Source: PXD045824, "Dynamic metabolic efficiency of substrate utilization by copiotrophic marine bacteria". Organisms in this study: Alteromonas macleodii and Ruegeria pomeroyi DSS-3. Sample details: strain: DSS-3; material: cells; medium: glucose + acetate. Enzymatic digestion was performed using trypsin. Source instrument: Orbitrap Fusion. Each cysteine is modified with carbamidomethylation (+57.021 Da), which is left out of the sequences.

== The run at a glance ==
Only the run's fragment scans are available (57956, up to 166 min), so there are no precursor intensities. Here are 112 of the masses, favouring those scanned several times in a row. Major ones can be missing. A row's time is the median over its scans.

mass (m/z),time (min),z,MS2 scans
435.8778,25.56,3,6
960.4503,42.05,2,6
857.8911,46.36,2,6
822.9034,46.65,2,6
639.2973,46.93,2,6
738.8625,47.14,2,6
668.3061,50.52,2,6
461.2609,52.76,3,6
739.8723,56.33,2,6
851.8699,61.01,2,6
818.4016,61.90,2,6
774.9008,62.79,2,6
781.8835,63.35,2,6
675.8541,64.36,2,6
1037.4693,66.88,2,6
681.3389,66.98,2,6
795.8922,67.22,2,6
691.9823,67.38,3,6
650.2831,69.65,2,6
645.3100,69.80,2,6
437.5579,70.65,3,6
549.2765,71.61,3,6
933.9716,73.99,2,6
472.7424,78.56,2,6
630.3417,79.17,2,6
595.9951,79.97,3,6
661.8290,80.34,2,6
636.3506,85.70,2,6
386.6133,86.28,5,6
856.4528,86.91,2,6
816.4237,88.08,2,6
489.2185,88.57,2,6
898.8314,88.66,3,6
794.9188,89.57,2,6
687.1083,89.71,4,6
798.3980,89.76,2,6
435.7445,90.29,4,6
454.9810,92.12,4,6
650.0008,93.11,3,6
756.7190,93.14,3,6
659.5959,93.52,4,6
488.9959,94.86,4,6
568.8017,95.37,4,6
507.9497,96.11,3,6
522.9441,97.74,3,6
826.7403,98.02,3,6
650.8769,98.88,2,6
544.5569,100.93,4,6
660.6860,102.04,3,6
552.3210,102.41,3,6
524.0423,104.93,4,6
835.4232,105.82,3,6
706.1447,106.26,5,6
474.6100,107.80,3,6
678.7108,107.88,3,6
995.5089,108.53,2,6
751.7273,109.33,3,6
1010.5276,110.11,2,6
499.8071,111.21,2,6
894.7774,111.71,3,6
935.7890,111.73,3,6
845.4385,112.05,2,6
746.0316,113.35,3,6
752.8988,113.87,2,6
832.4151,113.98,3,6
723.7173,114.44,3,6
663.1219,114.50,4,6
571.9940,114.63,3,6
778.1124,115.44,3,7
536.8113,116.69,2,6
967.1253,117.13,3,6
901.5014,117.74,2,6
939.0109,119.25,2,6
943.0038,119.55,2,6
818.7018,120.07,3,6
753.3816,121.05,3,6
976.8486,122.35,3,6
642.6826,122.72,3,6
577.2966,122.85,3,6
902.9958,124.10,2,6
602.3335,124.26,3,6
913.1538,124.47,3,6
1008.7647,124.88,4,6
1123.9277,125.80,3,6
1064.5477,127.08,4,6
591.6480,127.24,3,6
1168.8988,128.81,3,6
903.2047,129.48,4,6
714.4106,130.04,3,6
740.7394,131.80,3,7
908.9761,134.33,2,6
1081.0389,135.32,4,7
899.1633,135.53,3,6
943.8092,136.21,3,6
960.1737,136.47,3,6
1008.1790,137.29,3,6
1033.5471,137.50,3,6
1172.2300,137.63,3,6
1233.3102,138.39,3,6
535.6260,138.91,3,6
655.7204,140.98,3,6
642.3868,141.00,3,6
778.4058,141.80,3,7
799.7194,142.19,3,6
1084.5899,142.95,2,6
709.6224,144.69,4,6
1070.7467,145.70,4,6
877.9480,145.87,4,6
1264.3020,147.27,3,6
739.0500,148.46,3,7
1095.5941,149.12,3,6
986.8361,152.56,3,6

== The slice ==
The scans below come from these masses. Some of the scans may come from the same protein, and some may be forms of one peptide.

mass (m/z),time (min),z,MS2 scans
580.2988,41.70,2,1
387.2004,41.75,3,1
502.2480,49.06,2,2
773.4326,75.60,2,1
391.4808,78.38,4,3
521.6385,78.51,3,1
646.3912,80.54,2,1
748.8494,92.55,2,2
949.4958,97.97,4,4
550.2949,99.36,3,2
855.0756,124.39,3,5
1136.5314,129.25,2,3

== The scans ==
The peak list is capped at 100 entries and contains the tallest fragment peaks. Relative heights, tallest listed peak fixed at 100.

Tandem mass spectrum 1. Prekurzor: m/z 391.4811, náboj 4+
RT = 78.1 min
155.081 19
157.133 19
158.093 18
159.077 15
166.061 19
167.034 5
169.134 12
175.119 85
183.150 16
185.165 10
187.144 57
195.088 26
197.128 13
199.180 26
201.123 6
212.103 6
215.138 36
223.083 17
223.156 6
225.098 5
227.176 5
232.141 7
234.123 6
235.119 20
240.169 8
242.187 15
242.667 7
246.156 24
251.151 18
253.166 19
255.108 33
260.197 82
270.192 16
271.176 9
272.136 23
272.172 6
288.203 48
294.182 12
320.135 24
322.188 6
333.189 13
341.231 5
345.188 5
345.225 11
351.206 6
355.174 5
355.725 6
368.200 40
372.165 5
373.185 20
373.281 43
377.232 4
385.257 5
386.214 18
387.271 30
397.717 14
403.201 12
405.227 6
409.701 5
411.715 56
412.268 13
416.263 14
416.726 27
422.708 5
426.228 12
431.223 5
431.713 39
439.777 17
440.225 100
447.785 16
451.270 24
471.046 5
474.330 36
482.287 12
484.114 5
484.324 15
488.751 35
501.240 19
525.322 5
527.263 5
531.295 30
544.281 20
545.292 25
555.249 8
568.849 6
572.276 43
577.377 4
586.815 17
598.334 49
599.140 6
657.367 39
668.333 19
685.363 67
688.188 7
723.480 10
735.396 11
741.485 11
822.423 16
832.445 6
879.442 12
Candidates, best first:
1. DRTQAIHGPLTLLK | 99%
Interpreted peaks: 260.197 y2 +LK | 373.281 y3 +L | 187.144 y3++ | 474.330 y4 +T | 741.485 y7 +GPL | 439.777 y8++ +H | 272.136 b2 +DR | 373.185 b3 +T | 501.240 b4 +Q | 572.276 b5 +A | 685.363 b6 +I | 822.423 b7 +H | 411.715 b7++ | 879.442 b8 +G | 440.225 b8++ | 488.751 b9++ +P | 545.292 b10++ +L | 242.187 y2-H2O | 723.480 y7-H2O | 255.108 b2-NH3 | 355.174 b3-H2O | 555.249 b5-NH3 | 668.333 b6-NH3 | 403.201 b7-NH3++ | 431.223 b8-H2O++ | 431.713 b8-NH3++ | 586.815 b11-H2O++ | 345.188 a3 | 544.281 a5 | 657.367 a6 | 155.081 internal-GP | 195.088 internal-HG | 197.128 internal-LT-H2O | 199.180 internal-LL-CO | 215.138 internal-LT | 223.156 internal-IH-CO | 227.176 internal-LL | 251.151 internal-IH | 322.188 internal-AIH | 386.214 internal-RTQ | 405.227 internal-IHGP

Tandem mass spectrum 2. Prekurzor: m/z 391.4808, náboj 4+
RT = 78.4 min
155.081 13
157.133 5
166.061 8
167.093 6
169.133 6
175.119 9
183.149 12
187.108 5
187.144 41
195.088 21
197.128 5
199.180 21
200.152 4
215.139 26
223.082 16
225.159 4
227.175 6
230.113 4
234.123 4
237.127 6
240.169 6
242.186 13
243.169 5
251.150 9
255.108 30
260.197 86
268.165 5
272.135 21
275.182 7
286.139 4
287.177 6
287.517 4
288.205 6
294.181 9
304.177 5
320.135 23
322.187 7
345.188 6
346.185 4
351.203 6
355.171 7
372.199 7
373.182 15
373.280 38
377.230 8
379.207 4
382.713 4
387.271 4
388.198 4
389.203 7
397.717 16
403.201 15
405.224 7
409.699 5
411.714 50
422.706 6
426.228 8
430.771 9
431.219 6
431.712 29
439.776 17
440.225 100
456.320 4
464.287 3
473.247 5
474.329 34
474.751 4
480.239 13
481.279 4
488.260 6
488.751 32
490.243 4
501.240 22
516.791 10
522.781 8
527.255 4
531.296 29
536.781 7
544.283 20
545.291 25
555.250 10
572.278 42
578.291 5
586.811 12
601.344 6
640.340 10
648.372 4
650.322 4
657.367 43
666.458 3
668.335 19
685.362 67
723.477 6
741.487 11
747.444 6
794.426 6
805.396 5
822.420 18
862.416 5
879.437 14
The same precursor as scan 1 and at about the same time. The peaks in common include that scan's b9++, b10++, y2, y3, y3++, y4, y7 and y8++.
Candidates, best first:
1. DRTQAIHGPLTLLK | 99%
Interpreted peaks: 260.197 y2 +LK | 373.280 y3 +L | 187.144 y3++ | 474.329 y4 +T | 741.487 y7 +GPL | 439.776 y8++ +H | 272.135 b2 +DR | 373.182 b3 +T | 501.240 b4 +Q | 572.278 b5 +A | 685.362 b6 +I | 822.420 b7 +H | 411.714 b7++ | 879.437 b8 +G | 440.225 b8++ | 488.751 b9++ +P | 545.291 b10++ +L | 242.186 y2-H2O | 243.169 y2-NH3 | 456.320 y4-H2O | 666.458 y6-H2O | 723.477 y7-H2O | 430.771 y8-H2O++ | 255.108 b2-NH3 | 355.171 b3-H2O | 555.250 b5-NH3 | 668.335 b6-NH3 | 805.396 b7-NH3 | 403.201 b7-NH3++ | 862.416 b8-NH3 | 431.219 b8-H2O++ | 431.712 b8-NH3++ | 480.239 b9-NH3++ | 536.781 b10-NH3++ | 586.811 b11-H2O++ | 345.188 a3 | 473.247 a4 | 544.283 a5 | 657.367 a6 | 794.426 a7 | 155.081 internal-GP | 167.093 internal-HG-CO | 195.088 internal-HG | 197.128 internal-LT-H2O | 199.180 internal-LL-CO | 215.139 internal-LT | 227.175 internal-LL | 230.113 internal-TQ | 251.150 internal-IH | 268.165 internal-GPL | 322.187 internal-AIH | 379.207 internal-AIHG | 405.224 internal-IHGP

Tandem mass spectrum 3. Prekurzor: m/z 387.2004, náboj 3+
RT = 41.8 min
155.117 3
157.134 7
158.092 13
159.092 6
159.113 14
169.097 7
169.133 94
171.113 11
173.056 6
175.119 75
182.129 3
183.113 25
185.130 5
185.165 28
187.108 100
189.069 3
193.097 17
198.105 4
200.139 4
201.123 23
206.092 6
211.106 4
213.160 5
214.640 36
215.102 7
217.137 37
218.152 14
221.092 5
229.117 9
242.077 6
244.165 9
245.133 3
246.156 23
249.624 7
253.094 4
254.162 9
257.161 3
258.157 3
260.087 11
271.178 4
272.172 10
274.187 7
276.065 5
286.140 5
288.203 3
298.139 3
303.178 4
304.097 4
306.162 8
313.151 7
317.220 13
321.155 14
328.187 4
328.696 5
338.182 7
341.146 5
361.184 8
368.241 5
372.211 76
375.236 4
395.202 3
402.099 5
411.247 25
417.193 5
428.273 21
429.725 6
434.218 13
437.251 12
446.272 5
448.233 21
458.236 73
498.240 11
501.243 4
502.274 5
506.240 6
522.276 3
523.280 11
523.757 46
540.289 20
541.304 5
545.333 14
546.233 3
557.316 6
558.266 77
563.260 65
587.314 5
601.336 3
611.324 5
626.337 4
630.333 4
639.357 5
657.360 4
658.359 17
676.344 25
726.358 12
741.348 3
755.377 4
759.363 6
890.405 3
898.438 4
Candidates, best first:
1. LMGDSVEPRR | 99%
Interpreted peaks: 175.119 y1 +R | 428.273 y3 +PR | 214.640 y3++ | 557.316 y4 +E | 328.696 y5++ +V | 372.211 y6++ +S | 429.725 y7++ +D | 458.236 y8++ +G | 523.757 y9++ +M | 245.133 b2 +LM | 158.092 y1-NH3 | 411.247 y3-NH3 | 540.289 y4-NH3 | 639.357 y5-NH3 | 898.438 y8-NH3 | 217.137 a2 | 242.077 internal-GDS-H2O | 260.087 internal-GDS | 304.097 internal-MGD

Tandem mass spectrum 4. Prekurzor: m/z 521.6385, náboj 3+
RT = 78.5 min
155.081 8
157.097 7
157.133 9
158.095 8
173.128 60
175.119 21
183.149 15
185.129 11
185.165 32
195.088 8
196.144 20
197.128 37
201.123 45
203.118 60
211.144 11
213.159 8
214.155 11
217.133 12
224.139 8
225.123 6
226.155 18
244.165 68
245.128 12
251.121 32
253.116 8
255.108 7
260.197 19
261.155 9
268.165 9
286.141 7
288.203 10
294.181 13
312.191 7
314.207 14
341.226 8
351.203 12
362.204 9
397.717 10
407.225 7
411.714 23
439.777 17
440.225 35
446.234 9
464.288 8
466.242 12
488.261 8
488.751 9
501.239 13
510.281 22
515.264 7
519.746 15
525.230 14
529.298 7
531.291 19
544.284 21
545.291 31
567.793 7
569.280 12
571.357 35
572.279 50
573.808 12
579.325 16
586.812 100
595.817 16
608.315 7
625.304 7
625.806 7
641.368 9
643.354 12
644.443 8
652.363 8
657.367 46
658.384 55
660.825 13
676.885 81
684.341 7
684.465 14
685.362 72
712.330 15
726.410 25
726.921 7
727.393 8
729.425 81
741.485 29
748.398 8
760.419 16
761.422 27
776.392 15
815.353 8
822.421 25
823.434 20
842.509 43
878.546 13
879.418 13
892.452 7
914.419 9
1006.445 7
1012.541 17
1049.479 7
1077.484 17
Same neutral mass as scan 2, in a different charge state and at about the same time. Shared peaks include that scan's b7, b7++, b8++, b9++, b10++, y2, y7 and y8++.
Candidates, best first:
1. DRTQAIHGPLTLLK | 99%
Interpreted peaks: 260.197 y2 +LK | 684.465 y6 | 741.485 y7 +G | 878.546 y8 +H | 439.777 y8++ | 501.239 b4 | 251.121 b4++ | 572.279 b5 +A | 685.362 b6 +I | 822.421 b7 +H | 411.714 b7++ | 440.225 b8++ +G | 488.751 b9++ +P | 545.291 b10++ +L | 595.817 b11++ +T | 652.363 b12++ +L | 255.108 b2-NH3 | 586.812 b11-H2O++ | 643.354 b12-H2O++ | 544.284 a5 | 657.367 a6 | 268.165 internal-GPL | 294.181 internal-PLT-H2O | 312.191 internal-PLT
Likely also present: SLIASPLVSR [z=2] - 175.119 y1 | 201.123 b2 | 314.207 b3 | 571.357 y5 | 658.384 y6 | 729.425 y7 | 842.509 y8

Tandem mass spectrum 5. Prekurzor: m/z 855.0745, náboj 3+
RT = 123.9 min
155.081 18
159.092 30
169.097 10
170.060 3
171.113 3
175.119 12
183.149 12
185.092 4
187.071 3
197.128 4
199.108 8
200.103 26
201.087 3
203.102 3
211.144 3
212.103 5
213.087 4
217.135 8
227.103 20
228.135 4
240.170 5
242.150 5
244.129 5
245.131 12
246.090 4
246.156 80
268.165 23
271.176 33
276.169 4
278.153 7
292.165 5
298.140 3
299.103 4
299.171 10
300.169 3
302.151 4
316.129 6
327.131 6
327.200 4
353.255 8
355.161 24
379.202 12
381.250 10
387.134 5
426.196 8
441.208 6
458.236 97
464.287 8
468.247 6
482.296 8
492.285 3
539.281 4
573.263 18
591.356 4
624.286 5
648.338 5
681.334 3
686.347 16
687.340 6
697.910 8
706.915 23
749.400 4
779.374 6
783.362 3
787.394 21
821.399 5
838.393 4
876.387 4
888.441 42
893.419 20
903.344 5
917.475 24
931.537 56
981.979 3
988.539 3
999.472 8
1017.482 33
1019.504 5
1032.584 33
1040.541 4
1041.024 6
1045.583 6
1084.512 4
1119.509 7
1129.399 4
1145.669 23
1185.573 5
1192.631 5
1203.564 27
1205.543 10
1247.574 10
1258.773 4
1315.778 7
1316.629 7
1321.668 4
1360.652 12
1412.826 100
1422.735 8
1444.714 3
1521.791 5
Candidates, best first:
1. YKGLGEMNPEQLWETTLDPDAR | 99%
Interpreted peaks: 175.119 y1 +R | 246.156 y2 +A | 458.236 y4 +PD | 573.263 y5 +D | 686.347 y6 +L | 787.394 y7 +T | 888.441 y8 +T | 1017.482 y9 +E | 1203.564 y10 +W | 1444.714 y12 +QL | 292.165 b2 +YK | 648.338 b6 | 779.374 b7 +M | 893.419 b8 +N | 1119.509 b10 +PE | 1247.574 b11 +Q | 624.286 b11++ | 1360.652 b12 +L | 838.393 b14++ +WE | 441.208 y4-NH3 | 999.472 y9-H2O | 876.387 b8-NH3 | 228.135 internal-GLG | 355.161 internal-PEQ | 468.247 internal-PEQL | 783.362 internal-PEQLWE | 159.092 imm(W)

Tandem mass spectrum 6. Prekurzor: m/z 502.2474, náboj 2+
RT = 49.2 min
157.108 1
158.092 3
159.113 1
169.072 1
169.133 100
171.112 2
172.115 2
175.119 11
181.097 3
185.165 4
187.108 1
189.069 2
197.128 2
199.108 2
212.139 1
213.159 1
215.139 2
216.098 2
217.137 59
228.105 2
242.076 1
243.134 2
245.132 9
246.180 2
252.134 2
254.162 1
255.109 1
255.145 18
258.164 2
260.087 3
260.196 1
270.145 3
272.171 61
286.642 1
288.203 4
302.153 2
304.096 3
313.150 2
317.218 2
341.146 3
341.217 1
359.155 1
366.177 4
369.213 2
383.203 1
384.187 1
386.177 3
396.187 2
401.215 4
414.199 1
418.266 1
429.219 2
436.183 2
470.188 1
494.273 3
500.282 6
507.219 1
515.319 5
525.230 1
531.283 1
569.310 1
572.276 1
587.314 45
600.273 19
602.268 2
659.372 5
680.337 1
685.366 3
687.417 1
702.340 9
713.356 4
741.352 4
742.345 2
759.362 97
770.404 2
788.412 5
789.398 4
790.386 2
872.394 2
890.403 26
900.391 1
Compared with scan 3, the neutral mass is about 156.10 Da lighter. Recurring here: that scan's b2 and y1. Moved by the same mass: scan 3's y3 to 272.171 (y2 here), y4 to 401.215 (y3 here).
Candidates, best first:
1. LMGDSVEPR | 99%
Interpreted peaks: 175.119 y1 +R | 272.171 y2 +P | 401.215 y3 +E | 500.282 y4 +V | 587.314 y5 +S | 702.340 y6 +D | 759.362 y7 +G | 890.403 y8 +M | 245.132 b2 +LM | 302.153 b3 +G | 157.108 y1-H2O | 158.092 y1-NH3 | 254.162 y2-H2O | 255.145 y2-NH3 | 383.203 y3-H2O | 384.187 y3-NH3 | 741.352 y7-H2O | 872.394 y8-H2O | 217.137 a2 | 159.113 internal-SV-CO | 187.108 internal-SV | 189.069 internal-MG | 242.076 internal-GDS-H2O | 260.087 internal-GDS | 304.096 internal-MGD | 359.155 internal-GDSV

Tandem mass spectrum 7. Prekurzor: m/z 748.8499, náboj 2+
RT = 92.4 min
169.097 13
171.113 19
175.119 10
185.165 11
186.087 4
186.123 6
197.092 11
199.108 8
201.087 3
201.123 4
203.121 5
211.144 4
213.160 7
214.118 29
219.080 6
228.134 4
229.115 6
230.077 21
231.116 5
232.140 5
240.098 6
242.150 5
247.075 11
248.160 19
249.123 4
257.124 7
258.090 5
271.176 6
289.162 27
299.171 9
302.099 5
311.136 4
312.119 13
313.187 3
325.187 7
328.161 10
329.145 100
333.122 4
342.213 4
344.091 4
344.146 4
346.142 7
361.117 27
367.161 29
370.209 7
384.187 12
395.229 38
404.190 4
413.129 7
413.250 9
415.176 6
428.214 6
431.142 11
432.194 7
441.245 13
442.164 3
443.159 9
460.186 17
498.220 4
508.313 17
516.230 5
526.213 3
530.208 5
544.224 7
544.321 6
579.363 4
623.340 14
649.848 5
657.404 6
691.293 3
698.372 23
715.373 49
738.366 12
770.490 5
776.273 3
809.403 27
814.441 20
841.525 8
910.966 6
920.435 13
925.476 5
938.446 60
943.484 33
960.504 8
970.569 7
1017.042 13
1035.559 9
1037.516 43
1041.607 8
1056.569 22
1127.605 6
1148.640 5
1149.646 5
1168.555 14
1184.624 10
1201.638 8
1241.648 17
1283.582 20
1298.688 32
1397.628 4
Candidates, best first:
1. VNDMVEADDIFTK | 99%
Interpreted peaks: 248.160 y2 +TK | 395.229 y3 +F | 508.313 y4 +I | 623.340 y5 +D | 738.366 y6 +D | 809.403 y7 +A | 938.446 y8 +E | 1037.516 y9 +V | 1168.555 y10 +M | 1283.582 y11 +D | 1397.628 y12 +N | 214.118 b2 +VN | 329.145 b3 +D | 460.186 b4 +M | 920.435 y8-H2O | 197.092 b2-NH3 | 311.136 b3-H2O | 312.119 b3-NH3 | 443.159 b4-NH3 | 186.123 a2 | 432.194 a4 | 302.099 internal-ADD | 344.146 internal-DDI | 346.142 internal-DMV | 361.117 internal-NDM | 431.142 internal-EADD
Likely also present: AALGGAIEVPTIDGGR [z=2] - 175.119 y1 | 232.140 y2 | 289.162 y3 | 313.187 b4 | 370.209 b5 | 404.190 y4 | 441.245 b6 | 715.373 y7 | 814.441 y8 | 943.484 y9 | 1056.569 y10 | 1127.605 y11 | 1184.624 y12 | 1241.648 y13

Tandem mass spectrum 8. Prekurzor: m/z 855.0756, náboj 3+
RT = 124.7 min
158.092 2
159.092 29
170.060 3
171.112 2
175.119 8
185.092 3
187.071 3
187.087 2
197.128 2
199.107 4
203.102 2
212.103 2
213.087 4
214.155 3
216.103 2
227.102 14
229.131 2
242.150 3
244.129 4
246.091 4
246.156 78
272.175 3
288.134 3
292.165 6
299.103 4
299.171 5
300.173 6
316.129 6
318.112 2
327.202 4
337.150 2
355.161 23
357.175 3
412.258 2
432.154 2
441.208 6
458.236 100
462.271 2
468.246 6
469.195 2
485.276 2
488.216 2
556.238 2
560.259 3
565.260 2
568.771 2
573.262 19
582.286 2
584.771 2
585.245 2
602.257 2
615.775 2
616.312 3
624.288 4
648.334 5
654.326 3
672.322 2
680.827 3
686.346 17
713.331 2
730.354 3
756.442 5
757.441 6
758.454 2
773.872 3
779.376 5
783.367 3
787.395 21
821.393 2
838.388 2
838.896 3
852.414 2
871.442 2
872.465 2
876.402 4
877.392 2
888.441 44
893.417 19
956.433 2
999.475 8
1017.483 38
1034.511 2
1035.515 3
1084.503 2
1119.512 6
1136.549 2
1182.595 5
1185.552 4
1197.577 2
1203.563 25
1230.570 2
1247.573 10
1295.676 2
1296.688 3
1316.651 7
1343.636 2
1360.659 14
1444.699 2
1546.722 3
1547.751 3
The same precursor as scan 5. The peaks in common include scan 5's y4, y5, y6, y7, y8, y9, y10 and y12.
Candidates, best first:
1. YKGLGEMNPEQLWETTLDPDAR | 99%
Interpreted peaks: 175.119 y1 +R | 246.156 y2 +A | 458.236 y4 +PD | 573.262 y5 +D | 686.346 y6 +L | 787.395 y7 +T | 888.441 y8 +T | 1017.483 y9 +E | 1203.563 y10 +W | 1316.651 y11 +L | 1444.699 y12 +Q | 292.165 b2 +YK | 462.271 b4 +GL | 648.334 b6 +GE | 779.376 b7 +M | 893.417 b8 +N | 1119.512 b10 +PE | 560.259 b10++ | 1247.573 b11 +Q | 624.288 b11++ | 1360.659 b12 +L | 680.827 b12++ | 1546.722 b13 +W | 773.872 b13++ | 838.388 b14++ +E | 158.092 y1-NH3 | 229.131 y2-NH3 | 441.208 y4-NH3 | 556.238 y5-NH3 | 999.475 y9-H2O | 1185.552 y10-H2O | 615.775 b11-NH3++ | 1343.636 b12-NH3 | 672.322 b12-NH3++ | 171.112 internal-GL | 185.092 internal-DP-CO | 187.071 internal-GE | 199.107 internal-PE-CO | 203.102 internal-TT | 212.103 internal-NP | 213.087 internal-DP | 214.155 internal-QL-CO | 227.102 internal-PE | 242.150 internal-QL | 246.091 internal-MN | 272.175 internal-LW-CO | 288.134 internal-WE-CO | 300.173 internal-LW | 316.129 internal-WE | 318.112 internal-GEM | 337.150 internal-PEQ-H2O | 355.161 internal-PEQ | 357.175 internal-GLGE | 432.154 internal-GEMN | 468.246 internal-PEQL | 654.326 internal-PEQLW | 783.367 internal-PEQLWE | 159.092 imm(W) | 838.896 b14++ 13C

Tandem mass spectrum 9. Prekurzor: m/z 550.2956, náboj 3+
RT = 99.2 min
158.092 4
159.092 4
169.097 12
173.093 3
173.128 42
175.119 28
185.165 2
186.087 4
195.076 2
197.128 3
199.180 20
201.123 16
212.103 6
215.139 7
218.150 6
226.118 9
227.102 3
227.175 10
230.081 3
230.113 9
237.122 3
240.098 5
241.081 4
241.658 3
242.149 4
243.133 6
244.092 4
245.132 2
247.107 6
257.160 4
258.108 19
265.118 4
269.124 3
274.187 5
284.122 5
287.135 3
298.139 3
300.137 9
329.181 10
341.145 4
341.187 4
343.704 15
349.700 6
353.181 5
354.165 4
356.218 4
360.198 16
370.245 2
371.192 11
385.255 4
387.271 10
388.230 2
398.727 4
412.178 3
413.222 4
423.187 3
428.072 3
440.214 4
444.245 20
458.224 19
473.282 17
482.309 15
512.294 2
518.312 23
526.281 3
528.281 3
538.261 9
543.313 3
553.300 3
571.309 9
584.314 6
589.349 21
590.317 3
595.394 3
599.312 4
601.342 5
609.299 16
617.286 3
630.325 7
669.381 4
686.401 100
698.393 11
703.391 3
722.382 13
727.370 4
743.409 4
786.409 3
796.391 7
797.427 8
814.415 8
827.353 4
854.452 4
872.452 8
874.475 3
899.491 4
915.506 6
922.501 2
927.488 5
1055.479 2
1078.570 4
Candidates, best first:
1. SLQEIYTQPAMLVR | 99%
Interpreted peaks: 175.119 y1 +R | 274.187 y2 +V | 387.271 y3 +L | 518.312 y4 +M | 589.349 y5 +A | 686.401 y6 +P | 343.704 y6++ | 915.506 y8 +TQ | 1078.570 y9 +Y | 201.123 b2 +SL | 329.181 b3 +Q | 458.224 b4 +E | 571.309 b5 +I | 158.092 y1-NH3 | 257.160 y2-NH3 | 370.245 y3-NH3 | 669.381 y6-NH3 | 797.427 y7-NH3 | 440.214 b4-H2O | 553.300 b5-H2O | 173.128 a2 | 543.313 a5 | 169.097 internal-PA | 212.103 internal-TQ-H2O | 215.139 internal-EI-CO | 226.118 internal-QP | 230.113 internal-TQ | 237.122 internal-YT-CO | 240.098 internal-QE-H2O | 242.149 internal-LQ | 243.133 internal-EI | 245.132 internal-ML | 247.107 internal-YT-H2O | 258.108 internal-QE | 265.118 internal-YT | 300.137 internal-PAM | 353.181 internal-LQE-H2O | 371.192 internal-LQE | 413.222 internal-PAML | 512.294 internal-PAMLV
Likely also present: LREEAQSLLASFER [z=3] - 528.281 b4 | 538.261 y4 | 599.312 b5 | 609.299 y5 | 722.382 y6 | 727.370 b6 | 922.501 y8 | 927.488 b8

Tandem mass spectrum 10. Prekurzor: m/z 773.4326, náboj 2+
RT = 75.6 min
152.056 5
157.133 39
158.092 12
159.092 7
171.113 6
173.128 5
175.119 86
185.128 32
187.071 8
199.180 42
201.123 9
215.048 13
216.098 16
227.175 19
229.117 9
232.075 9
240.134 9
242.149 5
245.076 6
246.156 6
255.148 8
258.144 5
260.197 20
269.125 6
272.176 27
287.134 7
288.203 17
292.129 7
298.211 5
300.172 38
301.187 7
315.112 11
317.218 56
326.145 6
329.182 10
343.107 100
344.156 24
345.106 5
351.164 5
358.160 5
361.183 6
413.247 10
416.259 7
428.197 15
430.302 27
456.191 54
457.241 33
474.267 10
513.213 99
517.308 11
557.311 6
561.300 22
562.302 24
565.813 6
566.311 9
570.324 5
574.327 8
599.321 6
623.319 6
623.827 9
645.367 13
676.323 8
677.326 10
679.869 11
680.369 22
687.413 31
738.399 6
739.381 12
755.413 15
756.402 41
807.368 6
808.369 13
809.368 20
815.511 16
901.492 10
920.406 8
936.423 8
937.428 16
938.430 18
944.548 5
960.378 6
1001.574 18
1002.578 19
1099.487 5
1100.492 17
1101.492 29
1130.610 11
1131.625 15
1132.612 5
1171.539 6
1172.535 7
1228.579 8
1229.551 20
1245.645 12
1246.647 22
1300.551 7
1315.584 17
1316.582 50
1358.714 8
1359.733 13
Candidates, best first:
1. AILDEGEKGLTLQR via the M+3 peak | 99%
Interpreted peaks: 175.119 y1 +R | 416.259 y3 +LQ | 517.308 y4 +T | 687.413 y6 +GL | 815.511 y7 +K | 944.548 y8 +E | 1001.574 y9 +G | 1130.610 y10 +E | 565.813 y10++ | 1245.645 y11 +D | 623.319 y11++ | 1358.714 y12 +L | 679.869 y12++ | 185.128 b2 +AI | 298.211 b3 +L | 413.247 b4 +D | 457.241 b9++ | 158.092 y1-NH3 | 157.133 a2 | 358.160 internal-LDE | 566.311 y10++ 13C | 680.369 y12++ 13C | 1002.578 y9 13C | 1246.647 y11 13C

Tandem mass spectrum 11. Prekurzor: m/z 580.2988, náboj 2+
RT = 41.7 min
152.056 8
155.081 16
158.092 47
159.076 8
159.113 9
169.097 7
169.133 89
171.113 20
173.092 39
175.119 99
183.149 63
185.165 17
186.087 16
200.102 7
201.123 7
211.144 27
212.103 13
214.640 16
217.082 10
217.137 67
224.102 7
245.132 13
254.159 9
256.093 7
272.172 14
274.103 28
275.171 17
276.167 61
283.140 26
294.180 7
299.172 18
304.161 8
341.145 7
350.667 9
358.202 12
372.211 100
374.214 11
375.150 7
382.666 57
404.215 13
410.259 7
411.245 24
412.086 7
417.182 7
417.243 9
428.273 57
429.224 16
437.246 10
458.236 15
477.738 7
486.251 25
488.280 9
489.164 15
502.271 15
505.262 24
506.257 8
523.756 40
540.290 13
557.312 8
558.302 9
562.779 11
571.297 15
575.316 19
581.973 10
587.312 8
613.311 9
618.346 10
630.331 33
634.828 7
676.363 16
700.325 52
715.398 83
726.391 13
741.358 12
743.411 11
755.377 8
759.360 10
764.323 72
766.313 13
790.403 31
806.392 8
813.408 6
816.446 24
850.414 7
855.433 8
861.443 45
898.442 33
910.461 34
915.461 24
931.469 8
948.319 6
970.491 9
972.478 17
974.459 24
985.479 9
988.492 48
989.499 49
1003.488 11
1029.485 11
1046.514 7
The same neutral mass as scan 3, in a different charge state and at about the same time. Shared peaks include that scan's b2, y1, y3, y4, y6++, y8++ and y9++.
Candidates, best first:
1. LMGDSVEPRR | 99%
Interpreted peaks: 175.119 y1 +R | 428.273 y3 +PR | 557.312 y4 +E | 743.411 y6 +SV | 372.211 y6++ | 915.461 y8 +GD | 458.236 y8++ | 1046.514 y9 +M | 523.756 y9++ | 245.132 b2 +LM | 417.182 b4 +GD | 985.479 b9 | 158.092 y1-NH3 | 410.259 y3-H2O | 411.245 y3-NH3 | 540.290 y4-NH3 | 726.391 y6-NH3 | 898.442 y8-NH3 | 1029.485 y9-NH3 | 217.137 a2 | 571.297 p-H2O++
Likely also present: AVQANTSAIER [z=2] - 171.113 b2 | 299.172 b3 | 304.161 y2 | 417.243 y3 | 488.280 y4 | 575.316 y5 | 676.363 y6 | 790.403 y7 | 861.443 y8 | 989.499 y9

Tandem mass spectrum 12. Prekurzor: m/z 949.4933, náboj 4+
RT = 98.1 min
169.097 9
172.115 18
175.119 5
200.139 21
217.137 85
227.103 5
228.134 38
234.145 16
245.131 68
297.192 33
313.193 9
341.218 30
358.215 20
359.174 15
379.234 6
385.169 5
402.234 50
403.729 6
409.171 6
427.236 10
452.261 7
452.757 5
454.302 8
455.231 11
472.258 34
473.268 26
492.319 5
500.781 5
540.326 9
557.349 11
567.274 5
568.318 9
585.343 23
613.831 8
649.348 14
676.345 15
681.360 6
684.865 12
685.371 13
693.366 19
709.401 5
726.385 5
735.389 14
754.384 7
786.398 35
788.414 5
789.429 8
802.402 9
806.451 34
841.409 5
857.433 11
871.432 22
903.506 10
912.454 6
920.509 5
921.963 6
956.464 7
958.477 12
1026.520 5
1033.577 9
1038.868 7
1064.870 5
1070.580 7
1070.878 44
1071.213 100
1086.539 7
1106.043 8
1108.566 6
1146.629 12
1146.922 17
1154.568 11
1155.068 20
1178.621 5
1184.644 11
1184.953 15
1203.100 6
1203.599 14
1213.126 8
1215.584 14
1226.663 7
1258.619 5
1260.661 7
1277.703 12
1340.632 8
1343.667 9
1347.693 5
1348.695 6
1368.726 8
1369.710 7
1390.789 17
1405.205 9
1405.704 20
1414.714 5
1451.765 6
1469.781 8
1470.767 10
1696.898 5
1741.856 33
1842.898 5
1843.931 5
Candidates, best first: no confident match

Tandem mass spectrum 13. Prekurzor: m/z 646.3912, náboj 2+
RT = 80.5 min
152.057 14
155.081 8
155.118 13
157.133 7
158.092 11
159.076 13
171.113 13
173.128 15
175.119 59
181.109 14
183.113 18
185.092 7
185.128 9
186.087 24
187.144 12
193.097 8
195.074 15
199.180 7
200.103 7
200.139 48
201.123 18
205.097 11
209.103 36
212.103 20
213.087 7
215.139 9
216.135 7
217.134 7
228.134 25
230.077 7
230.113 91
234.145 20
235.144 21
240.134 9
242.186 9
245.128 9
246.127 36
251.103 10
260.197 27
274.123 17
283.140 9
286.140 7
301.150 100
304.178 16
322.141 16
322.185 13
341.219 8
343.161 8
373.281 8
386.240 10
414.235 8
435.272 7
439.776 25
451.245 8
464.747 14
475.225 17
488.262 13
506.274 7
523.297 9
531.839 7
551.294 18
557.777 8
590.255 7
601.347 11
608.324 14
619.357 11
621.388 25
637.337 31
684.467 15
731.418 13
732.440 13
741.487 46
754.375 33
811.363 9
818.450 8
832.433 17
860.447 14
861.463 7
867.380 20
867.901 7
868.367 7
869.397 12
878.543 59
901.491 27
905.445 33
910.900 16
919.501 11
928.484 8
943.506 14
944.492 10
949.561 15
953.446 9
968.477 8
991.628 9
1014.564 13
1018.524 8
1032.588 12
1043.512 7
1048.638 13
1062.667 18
Relative to scan 4, the neutral mass is about 271.13 Da lighter. Recurring here: that scan's y2, y6, y7, y8 and y8++. Moved by the same mass: that scan's b4 to 230.113 (b2 here), b5 to 301.150 (b3 here), b6 to 414.235 (b4 here), b7 to 551.294 (b5 here).
Candidates, best first:
1. TQAIHGPLTLLK | 99%
Interpreted peaks: 260.197 y2 +LK | 373.281 y3 +L | 684.467 y6 +PLT | 741.487 y7 +G | 878.543 y8 +H | 439.776 y8++ | 991.628 y9 +I | 1062.667 y10 +A | 531.839 y10++ | 230.113 b2 +TQ | 301.150 b3 +A | 414.235 b4 +I | 551.294 b5 +H | 818.450 b8 +GPL | 919.501 b9 +T | 1032.588 b10 +L | 242.186 y2-H2O | 212.103 b2-H2O | 213.087 b2-NH3 | 283.140 b3-H2O | 901.491 b9-H2O | 451.245 b9-H2O++ | 1014.564 b10-H2O | 386.240 a4 | 523.297 a5 | 322.185 internal-AIH

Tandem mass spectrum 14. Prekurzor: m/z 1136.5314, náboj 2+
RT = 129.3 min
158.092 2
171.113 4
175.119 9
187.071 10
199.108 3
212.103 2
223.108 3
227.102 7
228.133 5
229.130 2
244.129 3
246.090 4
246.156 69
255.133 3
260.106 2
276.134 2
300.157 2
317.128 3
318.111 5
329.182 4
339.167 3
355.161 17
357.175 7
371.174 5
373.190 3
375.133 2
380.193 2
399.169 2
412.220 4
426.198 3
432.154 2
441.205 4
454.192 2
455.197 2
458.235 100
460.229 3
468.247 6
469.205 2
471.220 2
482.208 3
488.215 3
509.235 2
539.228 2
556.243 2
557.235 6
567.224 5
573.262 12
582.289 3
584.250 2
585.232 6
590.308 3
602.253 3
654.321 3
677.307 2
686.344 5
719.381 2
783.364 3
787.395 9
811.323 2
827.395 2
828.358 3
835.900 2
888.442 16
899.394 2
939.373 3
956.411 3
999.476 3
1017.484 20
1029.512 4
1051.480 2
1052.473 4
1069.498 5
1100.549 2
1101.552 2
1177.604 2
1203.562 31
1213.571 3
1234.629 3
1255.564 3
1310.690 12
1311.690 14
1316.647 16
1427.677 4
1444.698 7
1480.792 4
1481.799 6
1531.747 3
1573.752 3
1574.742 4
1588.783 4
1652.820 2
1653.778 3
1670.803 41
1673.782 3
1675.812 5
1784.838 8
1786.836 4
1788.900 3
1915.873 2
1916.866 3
Compared with scan 5, this peptide measures about 291.15 Da lighter. The peaks in common include that scan's y4, y5, y6, y7, y8, y9, y10 and y12. Shifted by that mass: that scan's b6 to 357.175 (b4 here), b7 to 488.215 (b5 here), b8 to 602.253 (b6 here), b10 to 828.358 (b8 here), b11 to 956.411 (b9 here).
Candidates, best first:
1. GLGEMNPEQLWETTLDPDAR | 99%
Interpreted peaks: 175.119 y1 +R | 246.156 y2 +A | 458.235 y4 +PD | 573.262 y5 +D | 686.344 y6 +L | 787.395 y7 +T | 888.442 y8 +T | 1017.484 y9 +E | 1203.562 y10 +W | 1316.647 y11 +L | 1444.698 y12 +Q | 1573.752 y13 +E | 1670.803 y14 +P | 835.900 y14++ | 1784.838 y15 +N | 1915.873 y16 +M | 1051.480 y18++ +GE | 171.113 b2 +GL | 228.133 b3 +G | 357.175 b4 +E | 488.215 b5 +M | 602.253 b6 +N | 828.358 b8 +PE | 956.411 b9 +Q | 1069.498 b10 +L | 1255.564 b11 +W | 158.092 y1-NH3 | 229.130 y2-NH3 | 441.205 y4-NH3 | 556.243 y5-NH3 | 999.476 y9-H2O | 1427.677 y12-NH3 | 1653.778 y14-NH3 | 827.395 y14-NH3++ | 339.167 b4-H2O | 584.250 b6-H2O | 585.232 b6-NH3 | 811.323 b8-NH3 | 939.373 b9-NH3 | 1052.473 b10-NH3 | 329.182 a4 | 187.071 internal-GE | 199.108 internal-PE-CO | 212.103 internal-NP | 227.102 internal-PE | 246.090 internal-MN | 300.157 internal-LGE | 318.111 internal-GEM | 355.161 internal-PEQ | 375.133 internal-EMN | 432.154 internal-GEMN | 468.247 internal-PEQL | 469.205 internal-NPEQ | 654.321 internal-PEQLW | 783.364 internal-PEQLWE | 1916.866 y16 13C

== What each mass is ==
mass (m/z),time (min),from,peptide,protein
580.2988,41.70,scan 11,LMGDSVEPRR,gyrB
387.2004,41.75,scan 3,LMGDSVEPRR,gyrB
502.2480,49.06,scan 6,LMGDSVEPR,gyrB
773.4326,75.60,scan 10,AILDEGEKGLTLQR via the M+3 peak,gyrB
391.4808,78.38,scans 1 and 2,DRTQAIHGPLTLLK,gyrB
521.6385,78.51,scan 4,DRTQAIHGPLTLLK,gyrB
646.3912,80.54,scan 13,TQAIHGPLTLLK,gyrB
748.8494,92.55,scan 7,VNDMVEADDIFTK,gyrB
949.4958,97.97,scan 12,unlabelled,-
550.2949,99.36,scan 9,SLQEIYTQPAMLVR,gyrB
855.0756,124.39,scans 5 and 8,YKGLGEMNPEQLWETTLDPDAR,gyrB
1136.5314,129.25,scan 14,GLGEMNPEQLWETTLDPDAR,gyrB

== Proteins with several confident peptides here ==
- Scans 1, 2, 3, 4, 5, 6, 7, 8, 9, 10, 11, 13 and 14: 9 peptides of DNA gyrase subunit B (gyrB, Q5LWU8). These scans cover residues 697-710, 712-761 and 768-790 of its 805 residues.